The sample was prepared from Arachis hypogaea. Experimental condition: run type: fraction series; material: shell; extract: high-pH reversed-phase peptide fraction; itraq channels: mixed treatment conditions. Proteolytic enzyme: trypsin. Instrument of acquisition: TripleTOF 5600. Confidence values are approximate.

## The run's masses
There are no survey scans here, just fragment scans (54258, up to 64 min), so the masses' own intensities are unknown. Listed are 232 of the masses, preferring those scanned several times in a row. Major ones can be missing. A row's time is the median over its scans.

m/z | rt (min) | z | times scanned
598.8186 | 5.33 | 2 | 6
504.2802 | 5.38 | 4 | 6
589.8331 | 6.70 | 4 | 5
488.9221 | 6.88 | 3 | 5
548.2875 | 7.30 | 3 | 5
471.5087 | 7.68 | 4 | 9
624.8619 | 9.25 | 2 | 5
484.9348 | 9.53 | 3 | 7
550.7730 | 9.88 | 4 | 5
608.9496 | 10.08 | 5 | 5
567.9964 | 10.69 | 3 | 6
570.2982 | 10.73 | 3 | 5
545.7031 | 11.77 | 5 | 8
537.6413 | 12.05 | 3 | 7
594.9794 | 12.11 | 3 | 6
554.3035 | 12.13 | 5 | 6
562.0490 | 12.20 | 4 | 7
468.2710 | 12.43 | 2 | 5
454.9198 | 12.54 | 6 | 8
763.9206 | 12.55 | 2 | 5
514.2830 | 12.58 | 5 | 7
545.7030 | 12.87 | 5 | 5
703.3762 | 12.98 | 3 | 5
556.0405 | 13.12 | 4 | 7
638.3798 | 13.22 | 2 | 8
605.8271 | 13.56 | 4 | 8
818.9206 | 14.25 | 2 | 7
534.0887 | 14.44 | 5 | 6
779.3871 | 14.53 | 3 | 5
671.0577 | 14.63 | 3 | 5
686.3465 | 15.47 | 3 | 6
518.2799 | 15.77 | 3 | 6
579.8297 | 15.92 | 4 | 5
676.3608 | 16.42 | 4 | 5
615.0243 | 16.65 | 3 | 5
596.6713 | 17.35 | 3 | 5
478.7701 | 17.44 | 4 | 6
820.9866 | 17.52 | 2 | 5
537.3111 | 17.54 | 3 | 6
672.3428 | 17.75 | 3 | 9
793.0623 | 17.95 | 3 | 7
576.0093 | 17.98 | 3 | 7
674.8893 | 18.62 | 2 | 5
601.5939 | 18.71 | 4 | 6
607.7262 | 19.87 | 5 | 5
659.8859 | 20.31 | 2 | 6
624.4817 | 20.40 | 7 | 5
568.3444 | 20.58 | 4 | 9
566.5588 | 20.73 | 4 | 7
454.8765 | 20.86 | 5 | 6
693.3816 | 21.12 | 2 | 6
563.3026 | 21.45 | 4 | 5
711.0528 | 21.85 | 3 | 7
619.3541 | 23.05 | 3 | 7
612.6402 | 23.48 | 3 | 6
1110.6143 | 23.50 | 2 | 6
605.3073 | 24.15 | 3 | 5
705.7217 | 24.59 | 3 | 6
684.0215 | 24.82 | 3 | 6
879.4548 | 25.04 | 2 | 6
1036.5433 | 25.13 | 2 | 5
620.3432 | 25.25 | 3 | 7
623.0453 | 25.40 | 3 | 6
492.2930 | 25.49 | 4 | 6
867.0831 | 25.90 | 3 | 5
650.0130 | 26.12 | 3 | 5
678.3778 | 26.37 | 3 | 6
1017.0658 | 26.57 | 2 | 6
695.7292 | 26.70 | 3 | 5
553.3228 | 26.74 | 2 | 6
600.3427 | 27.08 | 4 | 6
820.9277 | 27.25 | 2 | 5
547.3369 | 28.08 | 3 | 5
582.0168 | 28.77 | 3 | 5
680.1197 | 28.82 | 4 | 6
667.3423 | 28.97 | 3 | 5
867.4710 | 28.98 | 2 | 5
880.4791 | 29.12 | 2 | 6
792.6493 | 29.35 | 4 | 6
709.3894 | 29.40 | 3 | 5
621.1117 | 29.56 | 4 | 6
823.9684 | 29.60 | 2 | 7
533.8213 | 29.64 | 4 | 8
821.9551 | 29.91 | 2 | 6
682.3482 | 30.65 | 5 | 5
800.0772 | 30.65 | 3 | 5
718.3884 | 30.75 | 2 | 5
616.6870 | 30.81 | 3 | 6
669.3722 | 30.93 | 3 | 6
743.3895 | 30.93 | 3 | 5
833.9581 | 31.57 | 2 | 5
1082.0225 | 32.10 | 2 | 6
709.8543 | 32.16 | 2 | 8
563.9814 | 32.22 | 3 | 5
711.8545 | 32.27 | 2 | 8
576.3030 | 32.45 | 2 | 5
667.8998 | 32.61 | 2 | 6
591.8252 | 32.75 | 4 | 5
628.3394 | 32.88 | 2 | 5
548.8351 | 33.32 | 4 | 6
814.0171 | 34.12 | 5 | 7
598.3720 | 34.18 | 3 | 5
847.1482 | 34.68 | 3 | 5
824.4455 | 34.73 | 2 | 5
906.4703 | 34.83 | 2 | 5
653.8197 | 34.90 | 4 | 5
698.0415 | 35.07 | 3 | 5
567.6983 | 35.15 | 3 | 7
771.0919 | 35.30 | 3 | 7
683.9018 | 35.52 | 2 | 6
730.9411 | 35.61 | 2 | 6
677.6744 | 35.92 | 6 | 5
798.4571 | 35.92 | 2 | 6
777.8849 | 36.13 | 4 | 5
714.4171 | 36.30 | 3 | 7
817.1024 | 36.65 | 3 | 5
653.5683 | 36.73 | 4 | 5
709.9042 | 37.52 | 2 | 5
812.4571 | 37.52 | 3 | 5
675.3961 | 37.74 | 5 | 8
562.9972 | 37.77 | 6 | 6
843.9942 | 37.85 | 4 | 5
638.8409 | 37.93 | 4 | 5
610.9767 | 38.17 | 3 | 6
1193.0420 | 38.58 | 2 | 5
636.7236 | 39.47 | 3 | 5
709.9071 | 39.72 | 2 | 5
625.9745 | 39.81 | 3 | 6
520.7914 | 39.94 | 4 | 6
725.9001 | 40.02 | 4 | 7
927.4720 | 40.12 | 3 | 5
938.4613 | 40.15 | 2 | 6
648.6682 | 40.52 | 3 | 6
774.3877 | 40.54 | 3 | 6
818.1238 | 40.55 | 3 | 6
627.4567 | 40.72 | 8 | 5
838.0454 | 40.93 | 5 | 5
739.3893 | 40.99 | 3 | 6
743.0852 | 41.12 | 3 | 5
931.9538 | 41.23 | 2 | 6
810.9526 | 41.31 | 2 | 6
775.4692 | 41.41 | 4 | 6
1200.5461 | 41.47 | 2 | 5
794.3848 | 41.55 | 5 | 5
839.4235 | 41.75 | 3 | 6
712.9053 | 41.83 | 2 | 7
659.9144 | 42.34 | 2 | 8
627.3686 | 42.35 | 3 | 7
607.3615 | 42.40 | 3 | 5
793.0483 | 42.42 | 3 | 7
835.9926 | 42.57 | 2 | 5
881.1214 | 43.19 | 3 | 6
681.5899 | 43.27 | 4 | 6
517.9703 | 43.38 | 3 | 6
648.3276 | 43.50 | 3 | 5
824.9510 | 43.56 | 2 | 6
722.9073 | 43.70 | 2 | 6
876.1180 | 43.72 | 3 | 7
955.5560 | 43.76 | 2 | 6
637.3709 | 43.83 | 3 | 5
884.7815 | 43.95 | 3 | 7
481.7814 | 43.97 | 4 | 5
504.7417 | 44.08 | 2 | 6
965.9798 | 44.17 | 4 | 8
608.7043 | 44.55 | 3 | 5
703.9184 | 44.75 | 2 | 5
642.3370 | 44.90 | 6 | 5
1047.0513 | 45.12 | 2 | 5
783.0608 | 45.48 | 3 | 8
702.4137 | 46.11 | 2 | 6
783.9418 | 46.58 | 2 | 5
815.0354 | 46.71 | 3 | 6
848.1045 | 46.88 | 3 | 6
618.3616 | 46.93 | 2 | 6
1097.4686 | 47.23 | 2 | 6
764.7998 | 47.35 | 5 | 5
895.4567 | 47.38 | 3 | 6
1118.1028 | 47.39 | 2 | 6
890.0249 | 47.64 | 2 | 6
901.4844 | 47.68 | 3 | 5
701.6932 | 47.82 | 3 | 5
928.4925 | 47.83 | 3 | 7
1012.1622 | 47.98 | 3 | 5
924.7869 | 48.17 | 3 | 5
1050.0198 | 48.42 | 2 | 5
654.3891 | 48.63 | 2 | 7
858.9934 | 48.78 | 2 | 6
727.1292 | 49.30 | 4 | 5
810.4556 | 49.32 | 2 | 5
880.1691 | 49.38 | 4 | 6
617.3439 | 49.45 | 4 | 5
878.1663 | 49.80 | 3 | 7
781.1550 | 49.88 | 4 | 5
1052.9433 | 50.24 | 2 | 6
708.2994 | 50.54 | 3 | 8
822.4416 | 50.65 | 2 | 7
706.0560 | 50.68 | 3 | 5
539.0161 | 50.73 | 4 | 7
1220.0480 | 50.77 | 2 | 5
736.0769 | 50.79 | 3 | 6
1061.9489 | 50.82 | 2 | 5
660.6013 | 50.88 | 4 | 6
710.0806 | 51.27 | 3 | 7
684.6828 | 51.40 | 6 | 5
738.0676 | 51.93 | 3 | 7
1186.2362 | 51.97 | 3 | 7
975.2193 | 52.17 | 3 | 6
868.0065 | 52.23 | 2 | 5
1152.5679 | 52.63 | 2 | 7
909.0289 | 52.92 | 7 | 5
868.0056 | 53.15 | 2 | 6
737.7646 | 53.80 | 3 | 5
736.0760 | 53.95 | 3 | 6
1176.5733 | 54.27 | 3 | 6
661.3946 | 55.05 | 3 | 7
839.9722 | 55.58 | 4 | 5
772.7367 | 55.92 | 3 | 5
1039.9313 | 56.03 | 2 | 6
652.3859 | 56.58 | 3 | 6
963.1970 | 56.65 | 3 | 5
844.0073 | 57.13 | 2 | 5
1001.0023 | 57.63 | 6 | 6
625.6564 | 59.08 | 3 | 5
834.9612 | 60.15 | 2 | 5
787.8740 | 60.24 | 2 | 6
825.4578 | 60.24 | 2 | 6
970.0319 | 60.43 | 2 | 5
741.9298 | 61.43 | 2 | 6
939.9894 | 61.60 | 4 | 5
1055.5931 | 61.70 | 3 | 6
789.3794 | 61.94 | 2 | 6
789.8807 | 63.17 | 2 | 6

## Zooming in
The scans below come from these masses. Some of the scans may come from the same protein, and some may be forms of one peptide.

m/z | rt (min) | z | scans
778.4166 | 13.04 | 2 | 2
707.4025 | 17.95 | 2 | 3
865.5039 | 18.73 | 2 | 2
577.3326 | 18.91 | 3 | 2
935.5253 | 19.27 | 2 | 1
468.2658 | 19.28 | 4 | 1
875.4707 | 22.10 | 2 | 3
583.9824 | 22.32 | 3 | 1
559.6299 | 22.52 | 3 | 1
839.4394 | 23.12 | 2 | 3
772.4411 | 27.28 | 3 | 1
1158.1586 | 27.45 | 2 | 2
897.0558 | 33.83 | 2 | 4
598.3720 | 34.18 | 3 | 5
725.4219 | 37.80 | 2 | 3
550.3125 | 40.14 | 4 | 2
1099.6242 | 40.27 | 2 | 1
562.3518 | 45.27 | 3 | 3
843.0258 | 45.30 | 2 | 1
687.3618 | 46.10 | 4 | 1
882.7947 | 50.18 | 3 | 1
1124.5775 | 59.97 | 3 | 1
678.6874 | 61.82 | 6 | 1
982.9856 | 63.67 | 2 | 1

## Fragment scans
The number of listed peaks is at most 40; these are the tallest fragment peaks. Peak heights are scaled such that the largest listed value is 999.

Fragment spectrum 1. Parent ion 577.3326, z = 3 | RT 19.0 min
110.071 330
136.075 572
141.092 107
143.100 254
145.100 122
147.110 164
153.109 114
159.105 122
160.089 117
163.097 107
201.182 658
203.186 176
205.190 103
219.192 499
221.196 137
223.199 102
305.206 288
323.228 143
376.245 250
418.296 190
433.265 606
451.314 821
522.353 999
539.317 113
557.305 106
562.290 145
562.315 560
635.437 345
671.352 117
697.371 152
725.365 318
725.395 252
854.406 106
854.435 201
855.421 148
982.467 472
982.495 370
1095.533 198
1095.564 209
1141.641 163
Peptide call: [iTRAQ8plex]-QEYEQLIAK[iTRAQ8plex]
Conf.: near certain
From: Keratin, type I cytoskeletal 9 (KRT9, P35527, Homo sapiens) (or a close relative), a common contaminant
Explained peaks:
y1 +K[iTRAQ8plex]: 451.314
y2 +A: 522.353
y3 +I: 635.437
b1 +[iTRAQ8plex]-Q: 433.265
b2 +E: 562.315
b3 +Y: 725.365
b4 +E: 854.406
b5 +Q: 982.467
b6 +L: 1095.564
a3: 697.371
imm. Y: 136.075

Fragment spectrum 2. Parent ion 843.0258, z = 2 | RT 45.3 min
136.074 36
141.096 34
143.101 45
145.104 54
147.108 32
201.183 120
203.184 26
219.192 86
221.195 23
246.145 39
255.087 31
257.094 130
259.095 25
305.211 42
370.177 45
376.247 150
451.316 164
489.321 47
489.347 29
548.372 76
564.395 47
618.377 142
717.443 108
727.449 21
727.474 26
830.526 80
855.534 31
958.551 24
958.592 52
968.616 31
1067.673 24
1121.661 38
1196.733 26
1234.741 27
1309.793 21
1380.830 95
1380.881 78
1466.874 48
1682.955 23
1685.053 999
Peptide call: [iTRAQ8plex]-ALEVIQYLK[iTRAQ8plex]
Conf.: near certain
From: HP domain-containing protein (Ahy_A06g026783, A0A445CLM5)
Explained peaks:
y1 +K[iTRAQ8plex]: 451.316
y2 +L: 564.395
y3 +Y: 727.474
y4 +Q: 855.534
y5 +I: 968.616
y6 +V: 1067.673
y7 +E: 1196.733
y8 +L: 1309.793
b1 +[iTRAQ8plex]-A: 376.247
b3 +LE: 618.377
b4 +V: 717.443
b5 +I: 830.526
b6 +Q: 958.592
b7 +Y: 1121.661
b8 +L: 1234.741
precursor: 1685.053
imm. Y: 136.074
whole tag: 305.211

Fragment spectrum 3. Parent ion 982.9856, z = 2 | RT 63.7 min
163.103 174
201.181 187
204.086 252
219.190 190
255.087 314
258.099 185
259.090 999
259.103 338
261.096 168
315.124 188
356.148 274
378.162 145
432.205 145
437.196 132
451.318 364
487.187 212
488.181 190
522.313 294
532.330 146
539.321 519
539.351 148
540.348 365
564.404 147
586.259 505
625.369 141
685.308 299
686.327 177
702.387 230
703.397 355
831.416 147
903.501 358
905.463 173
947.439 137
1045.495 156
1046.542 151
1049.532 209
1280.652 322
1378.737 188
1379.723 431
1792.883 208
Peptide call: not identified

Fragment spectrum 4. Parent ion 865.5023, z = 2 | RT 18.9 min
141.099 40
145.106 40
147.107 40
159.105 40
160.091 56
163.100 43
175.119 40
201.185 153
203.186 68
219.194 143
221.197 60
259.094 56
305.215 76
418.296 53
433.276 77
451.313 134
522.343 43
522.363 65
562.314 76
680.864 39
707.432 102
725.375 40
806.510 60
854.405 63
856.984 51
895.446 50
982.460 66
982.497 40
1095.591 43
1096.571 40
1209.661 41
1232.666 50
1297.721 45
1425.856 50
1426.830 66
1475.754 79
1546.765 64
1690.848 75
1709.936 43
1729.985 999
Same neutral mass as scan 1, at another charge and at about the same time. Shared peaks include scan 1's b1, b2, b3, b4, b5, y1 and y2.
Peptide call: [iTRAQ8plex]-QEYEQLIAK[iTRAQ8plex]
Conf.: near certain
From: Keratin, type I cytoskeletal 9 (KRT9, P35527, Homo sapiens) (or a close relative), a common contaminant
Explained peaks:
y1 +K[iTRAQ8plex]: 451.313
y2 +A: 522.363
y8: 1297.721
b1 +[iTRAQ8plex]-Q: 433.276
b2 +E: 562.314
b3 +Y: 725.375
b4 +E: 854.405
b5 +Q: 982.460
precursor-NH3++: 856.984
precursor: 1729.985

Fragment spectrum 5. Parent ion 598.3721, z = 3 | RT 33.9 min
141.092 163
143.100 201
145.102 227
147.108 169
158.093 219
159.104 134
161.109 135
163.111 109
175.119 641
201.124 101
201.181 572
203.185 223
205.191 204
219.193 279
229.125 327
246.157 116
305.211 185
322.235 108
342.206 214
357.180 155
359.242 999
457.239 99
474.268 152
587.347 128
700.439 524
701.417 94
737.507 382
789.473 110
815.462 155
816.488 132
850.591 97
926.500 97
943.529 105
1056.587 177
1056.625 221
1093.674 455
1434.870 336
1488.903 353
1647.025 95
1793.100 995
Peptide call: [iTRAQ8plex]-K[iTRAQ8plex]LQDLLDIAR
Conf.: near certain
From: NADP-dependent oxidoreductase domain-containing protein (Ahy_A02g007102, A0A445EBL3)
Explained peaks:
y1 +R: 175.119
y2 +A: 246.157
y3 +I: 359.242
y4 +D: 474.268
y5 +L: 587.347
y6 +L: 700.439
y7 +D: 815.462
y8 +Q: 943.529
y9 +L: 1056.587
b1 +[iTRAQ8plex]-K[iTRAQ8plex]: 737.507
b2 +L: 850.591
b4 +QD: 1093.674
b7 +LLD: 1434.870
y1-NH3: 158.093
y2-NH3: 229.125
y4-NH3: 457.239
y6-NH3++: 342.206
y8-NH3: 926.500
precursor: 1793.100
whole tag: 305.211

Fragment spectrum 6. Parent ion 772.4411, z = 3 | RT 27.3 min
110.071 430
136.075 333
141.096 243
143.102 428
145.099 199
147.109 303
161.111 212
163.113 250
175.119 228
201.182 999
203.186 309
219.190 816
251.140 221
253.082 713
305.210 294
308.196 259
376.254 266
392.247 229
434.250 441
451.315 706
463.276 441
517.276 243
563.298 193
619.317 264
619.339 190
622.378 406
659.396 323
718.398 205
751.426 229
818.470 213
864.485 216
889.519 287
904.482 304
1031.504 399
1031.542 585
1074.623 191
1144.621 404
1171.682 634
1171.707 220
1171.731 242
Peptide call: [iTRAQ8plex]-SAPVNEEIPPLLEGGGK[iTRAQ8plex]
Conf.: near certain
From: HP domain-containing protein (Ahy_A06g026783, A0A445CLM5)
Explained peaks:
y1 +K[iTRAQ8plex]: 451.315
y4 +GGG: 622.378
y5 +E: 751.426
y9: 1171.707
b1 +[iTRAQ8plex]-S: 392.247
b2 +A: 463.276
b4 +PV: 659.396
b7 +NEE: 1031.542
b8 +I: 1144.621
internal IPP: 308.196
whole tag: 305.210

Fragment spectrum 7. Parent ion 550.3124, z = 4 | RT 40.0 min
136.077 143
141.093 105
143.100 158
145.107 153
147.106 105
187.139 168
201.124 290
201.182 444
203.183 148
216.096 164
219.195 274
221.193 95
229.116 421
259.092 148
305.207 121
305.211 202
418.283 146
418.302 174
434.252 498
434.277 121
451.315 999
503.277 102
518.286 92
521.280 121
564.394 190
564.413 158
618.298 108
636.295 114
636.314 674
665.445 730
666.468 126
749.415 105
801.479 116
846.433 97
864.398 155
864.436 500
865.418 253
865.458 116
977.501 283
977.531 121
Peptide call: [iTRAQ8plex]-ESDLDLVENTITLK[iTRAQ8plex]
Conf.: near certain
From: a variant or close relative of Enoyl reductase (ER) domain-containing protein (Ahy_A02g009977, A0A445EIY9)
Explained peaks:
y1 +K[iTRAQ8plex]: 451.315
y2 +L: 564.394
y3 +T: 665.445
b1 +[iTRAQ8plex]-E: 434.252
b2 +S: 521.280
b3 +D: 636.314
b5 +LD: 864.436
b6 +L: 977.501
b2-H2O: 503.277
b3-H2O: 618.298
internal DL-CO: 201.124
internal NT: 216.096
internal DL: 229.116
whole tag: 305.211

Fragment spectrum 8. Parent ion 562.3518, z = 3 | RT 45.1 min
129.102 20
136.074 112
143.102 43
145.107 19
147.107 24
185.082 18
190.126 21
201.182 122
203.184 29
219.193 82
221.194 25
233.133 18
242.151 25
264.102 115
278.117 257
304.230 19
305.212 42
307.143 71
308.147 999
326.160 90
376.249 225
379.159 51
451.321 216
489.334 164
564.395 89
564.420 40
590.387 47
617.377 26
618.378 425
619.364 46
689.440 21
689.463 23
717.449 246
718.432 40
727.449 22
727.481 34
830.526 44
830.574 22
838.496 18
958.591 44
The same neutral mass as scan 2, at another charge and at about the same time. Shared peaks include scan 2's b1, b3, b4, b5, b6, y1 and y2.
Peptide call: [iTRAQ8plex]-ALEVIQYLK[iTRAQ8plex]
Conf.: near certain
From: HP domain-containing protein (Ahy_A06g026783, A0A445CLM5)
Explained peaks:
y1 +K[iTRAQ8plex]: 451.321
y2 +L: 564.395
b1 +[iTRAQ8plex]-A: 376.249
b2 +L: 489.334
b3 +E: 618.378
b4 +V: 717.449
b5 +I: 830.526
b6 +Q: 958.591
y4-NH3: 838.496
a3: 590.387
internal IQ: 242.151
imm. Y: 136.074
whole tag: 305.212

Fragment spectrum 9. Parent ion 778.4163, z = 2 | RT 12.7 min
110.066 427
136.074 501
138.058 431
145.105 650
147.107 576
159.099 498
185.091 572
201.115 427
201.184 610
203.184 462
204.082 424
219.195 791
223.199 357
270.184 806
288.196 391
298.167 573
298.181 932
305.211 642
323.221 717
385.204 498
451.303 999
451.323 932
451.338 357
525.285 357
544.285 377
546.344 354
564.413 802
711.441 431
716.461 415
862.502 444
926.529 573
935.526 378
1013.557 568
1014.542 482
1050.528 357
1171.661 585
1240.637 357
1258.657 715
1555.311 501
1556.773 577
Peptide call: [Acetyl]-AALSGTSSQM[Oxidation]IK[iTRAQ8plex]
Conf.: near certain
From: NAD(P)H dehydrogenase (quinone) (Ahy_B05g076670, A0A444Z467)
Explained peaks:
y1 +K[iTRAQ8plex]: 451.323
y2 +I: 564.413
y3 +M[Oxidation]: 711.441
y5 +SQ: 926.529
y6 +S: 1013.557
y9 +SGT: 1258.657
b2 +[Acetyl]-AA: 185.091
b3 +L: 298.181
b4 +S: 385.204
y9-H2O: 1240.637
a3: 270.184
whole tag: 305.211

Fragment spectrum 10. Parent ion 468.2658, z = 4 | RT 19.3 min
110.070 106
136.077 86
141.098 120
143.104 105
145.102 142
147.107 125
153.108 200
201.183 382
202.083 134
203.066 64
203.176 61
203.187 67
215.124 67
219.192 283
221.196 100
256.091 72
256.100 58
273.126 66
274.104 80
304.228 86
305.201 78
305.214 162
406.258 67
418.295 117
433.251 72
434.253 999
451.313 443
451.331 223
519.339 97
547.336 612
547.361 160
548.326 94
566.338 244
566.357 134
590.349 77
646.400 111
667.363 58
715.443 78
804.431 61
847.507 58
Peptide call: [iTRAQ8plex]-ELVSNASDALDK[iTRAQ8plex]
Conf.: near certain
From: Histidine kinase/HSP90-like ATPase domain-containing protein (Ahy_B05g076766, A0A444Z3X1)
Explained peaks:
y1 +K[iTRAQ8plex]: 451.313
y2 +D: 566.338
y5++ +DAL: 433.251
b1 +[iTRAQ8plex]-E: 434.253
b2 +L: 547.336
b3 +V: 646.400
y2-H2O: 548.326
a1: 406.258
a2: 519.339
internal SD: 203.066

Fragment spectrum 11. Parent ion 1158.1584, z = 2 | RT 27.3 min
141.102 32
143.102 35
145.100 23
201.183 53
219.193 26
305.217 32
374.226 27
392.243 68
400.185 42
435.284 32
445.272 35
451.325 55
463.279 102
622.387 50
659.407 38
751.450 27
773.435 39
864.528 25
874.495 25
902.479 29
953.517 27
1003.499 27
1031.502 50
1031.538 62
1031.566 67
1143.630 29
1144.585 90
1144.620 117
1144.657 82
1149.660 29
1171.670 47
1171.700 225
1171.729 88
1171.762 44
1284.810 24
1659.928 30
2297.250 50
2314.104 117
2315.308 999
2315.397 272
The same neutral mass as scan 6, at another charge and at about the same time. The peaks in common include scan 6's b1, b2, b4, b7, b8, y1, y4 and y9.
Peptide call: [iTRAQ8plex]-SAPVNEEIPPLLEGGGK[iTRAQ8plex]
Conf.: near certain
From: HP domain-containing protein (Ahy_A06g026783, A0A445CLM5)
Explained peaks:
y1 +K[iTRAQ8plex]: 451.325
y4 +GGG: 622.387
y9: 1171.700
b1 +[iTRAQ8plex]-S: 392.243
b2 +A: 463.279
b4 +PV: 659.407
b5 +N: 773.435
b6 +E: 902.479
b7 +E: 1031.538
b8 +I: 1144.620
y16-H2O++: 953.517
b2-H2O: 445.272
a2: 435.284
a6: 874.495
precursor-NH3++: 1149.660
precursor: 2315.308

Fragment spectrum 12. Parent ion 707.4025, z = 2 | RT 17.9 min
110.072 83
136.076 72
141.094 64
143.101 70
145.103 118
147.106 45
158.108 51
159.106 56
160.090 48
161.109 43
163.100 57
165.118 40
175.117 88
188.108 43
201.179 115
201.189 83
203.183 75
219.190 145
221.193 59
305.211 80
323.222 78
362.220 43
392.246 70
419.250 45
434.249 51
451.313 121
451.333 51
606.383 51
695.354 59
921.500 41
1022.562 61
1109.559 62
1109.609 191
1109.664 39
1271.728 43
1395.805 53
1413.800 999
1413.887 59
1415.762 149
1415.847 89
Peptide call: [iTRAQ8plex]-STILFQASSR
Conf.: very likely
From: Nucleoporin Nup133/Nup155-like N-terminal domain-containing protein (Ahy_A07g031076, A0A445C2T7)
Explained peaks:
y1 +R: 175.117
y6: 695.354
y8 +IL: 921.500
y9 +T: 1022.562
b1 +[iTRAQ8plex]-S: 392.246
b3 +TI: 606.383
precursor: 1413.800
whole tag: 305.211

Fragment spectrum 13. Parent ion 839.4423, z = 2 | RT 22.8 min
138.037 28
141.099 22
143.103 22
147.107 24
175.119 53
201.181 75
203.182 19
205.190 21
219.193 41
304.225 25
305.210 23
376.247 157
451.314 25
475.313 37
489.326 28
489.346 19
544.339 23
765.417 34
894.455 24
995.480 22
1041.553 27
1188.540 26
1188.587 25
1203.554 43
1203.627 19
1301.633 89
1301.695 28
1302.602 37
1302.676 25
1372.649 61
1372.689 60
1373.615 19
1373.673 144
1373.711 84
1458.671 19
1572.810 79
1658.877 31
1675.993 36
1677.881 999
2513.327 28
Peptide call: [iTRAQ8plex]-ALSSYNQSFSLR as its M+1 isotope
Conf.: toss-up
From: EF-hand domain-containing protein (Ahy_B02g060096, A0A445AHZ6), if the peptide is right
Explained peaks:
y1 +R: 175.119
y10: 1188.587
y11 +L: 1301.633
b1 +[iTRAQ8plex]-A: 376.247
b2 +L: 489.326
b9: 1302.676
b10-NH3: 1372.649
whole tag: 305.210

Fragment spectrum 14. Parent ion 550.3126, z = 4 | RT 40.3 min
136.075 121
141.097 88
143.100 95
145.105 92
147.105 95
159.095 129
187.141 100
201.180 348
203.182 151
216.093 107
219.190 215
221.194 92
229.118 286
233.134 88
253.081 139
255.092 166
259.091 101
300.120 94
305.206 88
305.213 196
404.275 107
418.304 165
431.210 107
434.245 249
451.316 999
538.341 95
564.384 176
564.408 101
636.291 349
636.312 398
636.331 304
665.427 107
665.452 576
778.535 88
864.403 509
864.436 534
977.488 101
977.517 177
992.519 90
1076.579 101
The same precursor as scan 7 and at about the same time. The peaks in common include that scan's b3, b5, b6, y1 and y3.
Peptide call: [iTRAQ8plex]-ESDLDLVENTITLK[iTRAQ8plex]
Conf.: near certain
From: a variant or close relative of Enoyl reductase (ER) domain-containing protein (Ahy_A02g009977, A0A445EIY9)
Explained peaks:
y1 +K[iTRAQ8plex]: 451.316
y2 +L: 564.408
y3 +T: 665.452
y4 +I: 778.535
b3 +[iTRAQ8plex]-ESD: 636.312
b5 +LD: 864.436
b6 +L: 977.517
b7 +V: 1076.579
whole tag: 305.213

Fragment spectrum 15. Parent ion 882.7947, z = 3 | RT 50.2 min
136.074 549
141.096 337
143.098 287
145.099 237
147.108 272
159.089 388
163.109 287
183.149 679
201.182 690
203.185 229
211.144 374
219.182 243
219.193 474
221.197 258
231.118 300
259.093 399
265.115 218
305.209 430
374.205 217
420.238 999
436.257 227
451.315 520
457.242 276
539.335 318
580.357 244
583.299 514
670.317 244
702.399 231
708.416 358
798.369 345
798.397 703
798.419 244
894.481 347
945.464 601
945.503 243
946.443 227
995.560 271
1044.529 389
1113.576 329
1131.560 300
Peptide call: [iTRAQ8plex]-N[Deamidated]YSQFVSFPIYTWQEK[iTRAQ8plex]
Conf.: near certain
From: Histidine kinase/HSP90-like ATPase domain-containing protein (Ahy_B05g076766, A0A444Z3X1)
Explained peaks:
y1 +K[iTRAQ8plex]: 451.315
y2 +E: 580.357
y3 +Q: 708.416
y4 +W: 894.481
y5 +T: 995.560
b1 +[iTRAQ8plex]-N[Deamidated]: 420.238
b2 +Y: 583.299
b4 +SQ: 798.397
b5 +F: 945.464
b6 +V: 1044.529
b7 +S: 1131.560
internal PIY: 374.205
imm. Y: 136.074
whole tag: 305.209

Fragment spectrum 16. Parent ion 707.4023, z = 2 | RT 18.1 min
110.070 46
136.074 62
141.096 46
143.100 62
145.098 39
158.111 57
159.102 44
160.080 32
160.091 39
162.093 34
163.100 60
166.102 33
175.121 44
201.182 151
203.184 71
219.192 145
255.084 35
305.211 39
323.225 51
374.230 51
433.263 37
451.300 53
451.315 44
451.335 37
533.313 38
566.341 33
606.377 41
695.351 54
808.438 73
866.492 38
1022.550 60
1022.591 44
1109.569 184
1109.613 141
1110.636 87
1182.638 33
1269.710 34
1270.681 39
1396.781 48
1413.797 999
The same precursor as scan 12 and at about the same time. The peaks in common include that scan's b3, y1, y6 and y9.
Peptide call: [iTRAQ8plex]-STILFQASSR
Conf.: very likely
From: Nucleoporin Nup133/Nup155-like N-terminal domain-containing protein (Ahy_A07g031076, A0A445C2T7)
Explained peaks:
y1 +R: 175.121
y6: 695.351
y7 +L: 808.438
y9 +TI: 1022.550
b3 +[iTRAQ8plex]-STI: 606.377
whole tag: 305.211

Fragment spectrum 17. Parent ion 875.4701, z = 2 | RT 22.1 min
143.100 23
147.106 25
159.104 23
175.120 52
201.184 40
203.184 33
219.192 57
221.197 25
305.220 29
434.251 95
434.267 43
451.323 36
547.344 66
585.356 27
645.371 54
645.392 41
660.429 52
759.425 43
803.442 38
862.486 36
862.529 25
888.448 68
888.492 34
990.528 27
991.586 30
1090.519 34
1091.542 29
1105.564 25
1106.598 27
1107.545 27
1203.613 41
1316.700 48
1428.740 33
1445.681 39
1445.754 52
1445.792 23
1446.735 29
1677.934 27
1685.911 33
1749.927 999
Peptide call: [iTRAQ8plex]-ELLSDENPPLYR
Conf.: near certain
From: Fe2OG dioxygenase domain-containing protein (Ahy_A05g022030, A0A445CZE5)
Explained peaks:
y1 +R: 175.120
y5: 645.371
y6 +N: 759.425
y7 +E: 888.448
y9 +SD: 1090.519
y10 +L: 1203.613
y11 +L: 1316.700
b1 +[iTRAQ8plex]-E: 434.251
b2 +L: 547.344
b3 +L: 660.429
b5 +SD: 862.486
b7 +EN: 1105.564

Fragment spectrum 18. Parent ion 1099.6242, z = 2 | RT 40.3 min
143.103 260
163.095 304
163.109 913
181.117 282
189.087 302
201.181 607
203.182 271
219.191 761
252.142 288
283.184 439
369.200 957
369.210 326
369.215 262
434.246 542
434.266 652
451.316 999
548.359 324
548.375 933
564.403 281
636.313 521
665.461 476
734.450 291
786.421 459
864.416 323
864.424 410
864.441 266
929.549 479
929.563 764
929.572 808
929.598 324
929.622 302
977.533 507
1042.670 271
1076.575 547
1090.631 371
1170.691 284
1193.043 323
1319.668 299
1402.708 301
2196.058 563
The same neutral mass as scan 14, at another charge and at about the same time. The peaks in common include that scan's b3, b5, b7, y1 and y2.
Peptide call: [iTRAQ8plex]-ESDLDLVENTITLK[iTRAQ8plex]
Conf.: near certain
From: a variant or close relative of Enoyl reductase (ER) domain-containing protein (Ahy_A02g009977, A0A445EIY9)
Explained peaks:
y1 +K[iTRAQ8plex]: 451.316
y2 +L: 564.403
b3 +[iTRAQ8plex]-ESD: 636.313
b5 +LD: 864.424
b7 +LV: 1076.575
b9 +EN: 1319.668
b10-H2O: 1402.708

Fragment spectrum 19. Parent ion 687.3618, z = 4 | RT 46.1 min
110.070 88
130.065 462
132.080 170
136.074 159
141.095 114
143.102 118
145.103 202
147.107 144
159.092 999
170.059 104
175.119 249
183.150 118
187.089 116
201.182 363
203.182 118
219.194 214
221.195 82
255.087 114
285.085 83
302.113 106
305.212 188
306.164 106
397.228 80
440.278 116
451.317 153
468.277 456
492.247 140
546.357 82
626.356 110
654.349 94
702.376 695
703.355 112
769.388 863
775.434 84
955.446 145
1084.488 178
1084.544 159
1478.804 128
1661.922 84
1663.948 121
Peptide call: [iTRAQ8plex]-YWDWELANETK[iTRAQ8plex]PIWMR
Conf.: near certain
From: Histidine kinase/HSP90-like ATPase domain-containing protein (Ahy_B05g076766, A0A444Z3X1)
Explained peaks:
y1 +R: 175.119
y2 +M: 306.164
y3 +W: 492.247
y5 +PI: 702.376
y9: 1478.804
y10++ +A: 775.434
b1 +[iTRAQ8plex]-Y: 468.277
b2 +W: 654.349
b3 +D: 769.388
b4 +W: 955.446
b5 +E: 1084.488
a1: 440.278
a2: 626.356
internal WD: 302.113
imm. Y: 136.074
imm. W: 159.092
whole tag: 305.212

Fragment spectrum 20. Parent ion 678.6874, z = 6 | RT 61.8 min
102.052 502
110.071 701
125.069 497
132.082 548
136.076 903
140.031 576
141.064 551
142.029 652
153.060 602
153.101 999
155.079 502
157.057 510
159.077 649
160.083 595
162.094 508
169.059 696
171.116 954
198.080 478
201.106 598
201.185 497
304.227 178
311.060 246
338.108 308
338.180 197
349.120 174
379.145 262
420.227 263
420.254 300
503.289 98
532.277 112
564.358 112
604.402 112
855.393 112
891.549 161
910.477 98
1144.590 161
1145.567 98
Peptide call: no confident match

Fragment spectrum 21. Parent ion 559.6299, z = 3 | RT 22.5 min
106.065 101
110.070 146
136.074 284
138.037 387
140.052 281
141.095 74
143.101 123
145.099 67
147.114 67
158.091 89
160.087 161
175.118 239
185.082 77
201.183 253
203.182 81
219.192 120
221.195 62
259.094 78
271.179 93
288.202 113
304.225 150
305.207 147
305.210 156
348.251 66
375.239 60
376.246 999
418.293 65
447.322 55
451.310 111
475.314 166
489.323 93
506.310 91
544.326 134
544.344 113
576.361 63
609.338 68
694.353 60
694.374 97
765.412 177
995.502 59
Peptide call: [iTRAQ8plex]-ALSSYNQSFSLR
Conf.: very likely
From: EF-hand domain-containing protein (Ahy_B02g060096, A0A445AHZ6)
Explained peaks:
y1 +R: 175.118
y2 +L: 288.202
y3 +S: 375.239
y5 +SF: 609.338
b1 +[iTRAQ8plex]-A: 376.246
b2 +L: 489.323
b3 +S: 576.361
y1-NH3: 158.091
y2-NH3: 271.179
a1: 348.251
imm. Y: 136.074
whole tag: 305.210

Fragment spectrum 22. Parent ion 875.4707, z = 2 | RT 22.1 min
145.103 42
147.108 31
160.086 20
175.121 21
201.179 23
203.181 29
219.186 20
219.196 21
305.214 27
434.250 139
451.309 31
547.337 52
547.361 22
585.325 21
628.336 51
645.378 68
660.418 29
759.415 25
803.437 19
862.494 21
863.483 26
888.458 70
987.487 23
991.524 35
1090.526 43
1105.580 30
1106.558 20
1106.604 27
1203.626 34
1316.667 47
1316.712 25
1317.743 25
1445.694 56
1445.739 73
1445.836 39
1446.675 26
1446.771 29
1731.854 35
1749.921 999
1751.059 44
The same precursor as scan 17 and at about the same time. The peaks in common include scan 17's b3, b5, b7, y1, y5, y6, y7 and y9.
Peptide call: [iTRAQ8plex]-ELLSDENPPLYR
Conf.: near certain
From: Fe2OG dioxygenase domain-containing protein (Ahy_A05g022030, A0A445CZE5)
Explained peaks:
y1 +R: 175.121
y5: 645.378
y6 +N: 759.415
y7 +E: 888.458
y9 +SD: 1090.526
y11 +LL: 1316.667
b1 +[iTRAQ8plex]-E: 434.250
b2 +L: 547.337
b3 +L: 660.418
b5 +SD: 862.494
b6 +E: 991.524
b7 +N: 1105.580
y5-NH3: 628.336
whole tag: 305.214

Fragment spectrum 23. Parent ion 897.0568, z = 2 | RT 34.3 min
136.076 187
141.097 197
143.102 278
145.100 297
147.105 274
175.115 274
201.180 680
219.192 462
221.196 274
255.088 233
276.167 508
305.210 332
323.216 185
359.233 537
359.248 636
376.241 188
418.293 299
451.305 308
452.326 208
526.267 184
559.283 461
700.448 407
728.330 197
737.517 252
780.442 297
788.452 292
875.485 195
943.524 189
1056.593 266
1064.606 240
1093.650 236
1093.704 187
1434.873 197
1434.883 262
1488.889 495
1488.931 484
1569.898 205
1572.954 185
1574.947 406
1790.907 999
Same neutral mass as scan 5, in a different charge state and at about the same time. The peaks in common include that scan's b1, b7, y6, y8 and y9.
Peptide call: [iTRAQ8plex]-K[iTRAQ8plex]LQDLLDIAR
Conf.: very likely
From: NADP-dependent oxidoreductase domain-containing protein (Ahy_A02g007102, A0A445EBL3)
Explained peaks:
y6: 700.448
y8 +QD: 943.524
y9 +L: 1056.593
b1 +[iTRAQ8plex]-K[iTRAQ8plex]: 737.517
b4 +LQD: 1093.704
b7 +LLD: 1434.873

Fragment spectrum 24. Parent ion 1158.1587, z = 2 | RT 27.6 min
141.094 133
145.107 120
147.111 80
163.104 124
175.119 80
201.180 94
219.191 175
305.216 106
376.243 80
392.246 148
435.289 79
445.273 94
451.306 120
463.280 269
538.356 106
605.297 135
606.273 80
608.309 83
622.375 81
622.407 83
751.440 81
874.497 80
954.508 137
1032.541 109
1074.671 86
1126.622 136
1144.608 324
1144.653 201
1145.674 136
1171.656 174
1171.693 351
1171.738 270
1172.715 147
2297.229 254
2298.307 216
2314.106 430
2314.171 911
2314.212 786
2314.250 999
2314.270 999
Same precursor as scan 11 and at about the same time. Recurring here: scan 11's b1, b2, b8, y4 and y9.
Peptide call: [iTRAQ8plex]-SAPVNEEIPPLLEGGGK[iTRAQ8plex]
Conf.: very likely
From: HP domain-containing protein (Ahy_A06g026783, A0A445CLM5)
Explained peaks:
y4: 622.375
y5 +E: 751.440
y9: 1171.693
b1 +[iTRAQ8plex]-S: 392.246
b2 +A: 463.280
b8: 1144.608
b2-H2O: 445.273
b8-H2O: 1126.622
a2: 435.289

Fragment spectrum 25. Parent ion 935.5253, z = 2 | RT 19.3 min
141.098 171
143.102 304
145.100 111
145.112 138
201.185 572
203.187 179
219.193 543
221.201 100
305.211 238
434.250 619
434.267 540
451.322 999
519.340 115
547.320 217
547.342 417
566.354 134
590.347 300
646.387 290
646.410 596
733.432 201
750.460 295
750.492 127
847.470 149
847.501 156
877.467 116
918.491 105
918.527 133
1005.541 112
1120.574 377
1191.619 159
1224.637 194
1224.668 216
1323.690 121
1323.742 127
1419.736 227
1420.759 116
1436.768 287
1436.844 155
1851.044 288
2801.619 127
The same neutral mass as scan 10, in a different charge state and at about the same time. Shared peaks include that scan's b1, b2, b3 and y1.
Peptide call: [iTRAQ8plex]-ELVSNASDALDK[iTRAQ8plex]
Conf.: near certain
From: Histidine kinase/HSP90-like ATPase domain-containing protein (Ahy_B05g076766, A0A444Z3X1)
Explained peaks:
y1 +K[iTRAQ8plex]: 451.322
y2 +D: 566.354
y4 +AL: 750.460
y9: 1224.637
y10 +V: 1323.690
y11 +L: 1436.768
b1 +[iTRAQ8plex]-E: 434.250
b2 +L: 547.342
b3 +V: 646.410
b4 +S: 733.432
b5 +N: 847.470
b6 +A: 918.527
b7 +S: 1005.541
b8 +D: 1120.574
b9 +A: 1191.619
b11 +LD: 1419.736
a2: 519.340
whole tag: 305.211

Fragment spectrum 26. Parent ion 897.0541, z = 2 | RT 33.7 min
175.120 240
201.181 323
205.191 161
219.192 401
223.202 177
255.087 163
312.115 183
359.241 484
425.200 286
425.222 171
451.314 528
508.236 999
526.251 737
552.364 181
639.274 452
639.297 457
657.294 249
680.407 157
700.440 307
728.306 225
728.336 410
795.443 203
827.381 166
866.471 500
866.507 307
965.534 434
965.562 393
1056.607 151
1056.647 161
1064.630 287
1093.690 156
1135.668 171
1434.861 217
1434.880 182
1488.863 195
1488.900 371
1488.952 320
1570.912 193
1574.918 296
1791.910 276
Same neutral mass as scan 5, at another charge and at about the same time. Shared peaks include scan 5's b4, b7, y1, y3, y6 and y9.
Peptide call: [iTRAQ8plex]-K[iTRAQ8plex]LQDLLDIAR
Conf.: very likely
From: NADP-dependent oxidoreductase domain-containing protein (Ahy_A02g007102, A0A445EBL3)
Explained peaks:
y1 +R: 175.120
y3 +IA: 359.241
y6 +LLD: 700.440
y9 +LQD: 1056.607
b4: 1093.690
b7 +LLD: 1434.880

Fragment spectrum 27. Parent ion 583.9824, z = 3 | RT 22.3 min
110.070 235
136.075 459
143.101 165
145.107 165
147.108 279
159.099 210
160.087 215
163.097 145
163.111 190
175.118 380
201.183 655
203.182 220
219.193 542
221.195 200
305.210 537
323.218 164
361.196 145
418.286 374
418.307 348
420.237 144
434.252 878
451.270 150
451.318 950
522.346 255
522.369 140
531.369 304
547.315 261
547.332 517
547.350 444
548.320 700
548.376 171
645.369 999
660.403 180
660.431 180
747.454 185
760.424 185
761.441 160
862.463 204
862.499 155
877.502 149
The same neutral mass as scan 17, at another charge and at about the same time. Shared peaks include that scan's b1, b2, b3, b5, y1 and y5.
Peptide call: [iTRAQ8plex]-ELLSDENPPLYR
Conf.: near certain
From: Fe2OG dioxygenase domain-containing protein (Ahy_A05g022030, A0A445CZE5)
Explained peaks:
y1 +R: 175.118
y3 +LY: 451.270
y4 +P: 548.320
y5 +P: 645.369
b1 +[iTRAQ8plex]-E: 434.252
b2 +L: 547.332
b3 +L: 660.431
b4 +S: 747.454
b5 +D: 862.499
imm. Y: 136.075
whole tag: 305.210

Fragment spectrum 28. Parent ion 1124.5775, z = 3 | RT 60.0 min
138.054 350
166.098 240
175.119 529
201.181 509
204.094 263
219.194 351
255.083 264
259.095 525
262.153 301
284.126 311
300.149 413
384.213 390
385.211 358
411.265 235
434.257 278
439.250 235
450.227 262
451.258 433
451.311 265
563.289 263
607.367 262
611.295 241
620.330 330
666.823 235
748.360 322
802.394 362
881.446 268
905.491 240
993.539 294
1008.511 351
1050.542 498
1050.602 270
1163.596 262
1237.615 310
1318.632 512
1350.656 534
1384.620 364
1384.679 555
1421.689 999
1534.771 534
Peptide call: [iTRAQ8plex]-RTAQDEESEALLNLLFNDFLSSGQVDR
Conf.: very likely
From: Nucleoporin Nup133/Nup155-like N-terminal domain-containing protein (Ahy_A07g031076, A0A445C2T7)
Explained peaks:
y1 +R: 175.119
y7: 748.360
y9 +FL: 1008.511
b8++: 611.295
b9 +E: 1350.656
b10 +A: 1421.689
b11 +L: 1534.771
b13++ +LN: 881.446
b9-H2O++: 666.823

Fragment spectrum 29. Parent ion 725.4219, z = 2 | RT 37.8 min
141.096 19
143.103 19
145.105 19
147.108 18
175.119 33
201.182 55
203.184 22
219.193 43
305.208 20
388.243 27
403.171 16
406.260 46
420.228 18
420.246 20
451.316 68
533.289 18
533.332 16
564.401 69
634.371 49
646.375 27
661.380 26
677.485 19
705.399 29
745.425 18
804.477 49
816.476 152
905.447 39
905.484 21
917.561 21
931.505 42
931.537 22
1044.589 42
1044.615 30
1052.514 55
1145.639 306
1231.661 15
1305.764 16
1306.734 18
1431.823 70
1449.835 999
Peptide call: [iTRAQ8plex]-TLDAVLLNMR
Conf.: near certain
From: Enoyl reductase (ER) domain-containing protein (Ahy_A02g009977, A0A445EIY9)
Explained peaks:
y1 +R: 175.119
y4 +LNM: 533.289
y5 +L: 646.375
y7 +AV: 816.476
y8 +D: 931.505
y9 +L: 1044.589
b1 +[iTRAQ8plex]-T: 406.260
b3 +LD: 634.371
b4 +A: 705.399
b5 +V: 804.477
b6 +L: 917.561
y3-NH3: 403.171
precursor: 1449.835
Likely also present: [iTRAQ8plex]-DLQEDFMGGAEIIK[iTRAQ8plex] (3+), giving y1 451.316, y2 564.401, b3 661.380, y3 677.485, b5 905.447, b6 1052.514

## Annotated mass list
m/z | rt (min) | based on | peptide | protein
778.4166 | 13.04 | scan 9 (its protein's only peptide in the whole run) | [Acetyl]-AALSGTSSQM[Oxidation]IK[iTRAQ8plex] | NAD(P)H dehydrogenase (quinone) (A0A444Z467) (rests on one peptide)
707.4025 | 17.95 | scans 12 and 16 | [iTRAQ8plex]-STILFQASSR | Nucleoporin Nup133/Nup155-like N-terminal domain-containing protein (A0A445C2T7)
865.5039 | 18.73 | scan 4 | [iTRAQ8plex]-QEYEQLIAK[iTRAQ8plex] | KRT9 of Homo sapiens (or a close relative), a contaminant
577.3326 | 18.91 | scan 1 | [iTRAQ8plex]-QEYEQLIAK[iTRAQ8plex] | KRT9 of Homo sapiens (or a close relative), a contaminant
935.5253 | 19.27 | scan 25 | [iTRAQ8plex]-ELVSNASDALDK[iTRAQ8plex] | Histidine kinase/HSP90-like ATPase domain-containing protein (A0A444Z3X1)
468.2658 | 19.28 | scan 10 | [iTRAQ8plex]-ELVSNASDALDK[iTRAQ8plex] | Histidine kinase/HSP90-like ATPase domain-containing protein (A0A444Z3X1)
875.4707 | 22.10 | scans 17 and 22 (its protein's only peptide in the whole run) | [iTRAQ8plex]-ELLSDENPPLYR | Fe2OG dioxygenase domain-containing protein (A0A445CZE5) (rests on one peptide)
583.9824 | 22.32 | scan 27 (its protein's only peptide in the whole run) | [iTRAQ8plex]-ELLSDENPPLYR | Fe2OG dioxygenase domain-containing protein (A0A445CZE5) (rests on one peptide)
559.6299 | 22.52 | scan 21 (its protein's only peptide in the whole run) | [iTRAQ8plex]-ALSSYNQSFSLR | EF-hand domain-containing protein (A0A445AHZ6) (rests on one peptide)
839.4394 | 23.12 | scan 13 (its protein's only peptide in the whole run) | [iTRAQ8plex]-ALSSYNQSFSLR as its M+1 isotope (only a guess) | EF-hand domain-containing protein (A0A445AHZ6), if the peptide is right (rests on one peptide)
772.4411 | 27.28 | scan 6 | [iTRAQ8plex]-SAPVNEEIPPLLEGGGK[iTRAQ8plex] | HP domain-containing protein (A0A445CLM5)
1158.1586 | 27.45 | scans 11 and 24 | [iTRAQ8plex]-SAPVNEEIPPLLEGGGK[iTRAQ8plex] | HP domain-containing protein (A0A445CLM5)
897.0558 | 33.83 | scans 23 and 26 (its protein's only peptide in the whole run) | [iTRAQ8plex]-K[iTRAQ8plex]LQDLLDIAR | NADP-dependent oxidoreductase domain-containing protein (A0A445EBL3) (rests on one peptide)
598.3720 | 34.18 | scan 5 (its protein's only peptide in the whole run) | [iTRAQ8plex]-K[iTRAQ8plex]LQDLLDIAR | NADP-dependent oxidoreductase domain-containing protein (A0A445EBL3) (rests on one peptide)
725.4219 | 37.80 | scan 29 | [iTRAQ8plex]-TLDAVLLNMR | Enoyl reductase (ER) domain-containing protein (A0A445EIY9)
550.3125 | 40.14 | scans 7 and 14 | [iTRAQ8plex]-ESDLDLVENTITLK[iTRAQ8plex] | a variant or close relative of Enoyl reductase (ER) domain-containing protein (A0A445EIY9)
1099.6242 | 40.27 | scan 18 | [iTRAQ8plex]-ESDLDLVENTITLK[iTRAQ8plex] | a variant or close relative of Enoyl reductase (ER) domain-containing protein (A0A445EIY9)
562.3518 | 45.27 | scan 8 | [iTRAQ8plex]-ALEVIQYLK[iTRAQ8plex] | HP domain-containing protein (A0A445CLM5)
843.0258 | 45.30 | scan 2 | [iTRAQ8plex]-ALEVIQYLK[iTRAQ8plex] | HP domain-containing protein (A0A445CLM5)
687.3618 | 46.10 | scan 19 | [iTRAQ8plex]-YWDWELANETK[iTRAQ8plex]PIWMR | Histidine kinase/HSP90-like ATPase domain-containing protein (A0A444Z3X1)
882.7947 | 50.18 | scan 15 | [iTRAQ8plex]-N[Deamidated]YSQFVSFPIYTWQEK[iTRAQ8plex] | Histidine kinase/HSP90-like ATPase domain-containing protein (A0A444Z3X1)
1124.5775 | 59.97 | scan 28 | [iTRAQ8plex]-RTAQDEESEALLNLLFNDFLSSGQVDR | Nucleoporin Nup133/Nup155-like N-terminal domain-containing protein (A0A445C2T7)
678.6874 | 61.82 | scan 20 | unknown | -
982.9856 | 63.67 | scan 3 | unknown | -

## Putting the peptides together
- Scans 2, 6, 8, 11 and 24: 2 peptides of HP domain-containing protein (Ahy_A06g026783, A0A445CLM5). These scans cover residues 177-185 and 362-378 of its 967 residues.
- Scans 7, 14, 18 and 29: 2 peptides of Enoyl reductase (ER) domain-containing protein (Ahy_A02g009977, A0A445EIY9) or of its close relatives.
- Scans 10, 15, 19 and 25: 3 peptides of Histidine kinase/HSP90-like ATPase domain-containing protein (Ahy_B05g076766, A0A444Z3X1). These scans cover residues 115-126, 286-301 and 336-351 of its 800 residues.
- Scans 12, 16 and 28: 2 peptides of Nucleoporin Nup133/Nup155-like N-terminal domain-containing protein (Ahy_A07g031076, A0A445C2T7). These scans cover residues 618-644 and 1247-1256 of its 1331 residues.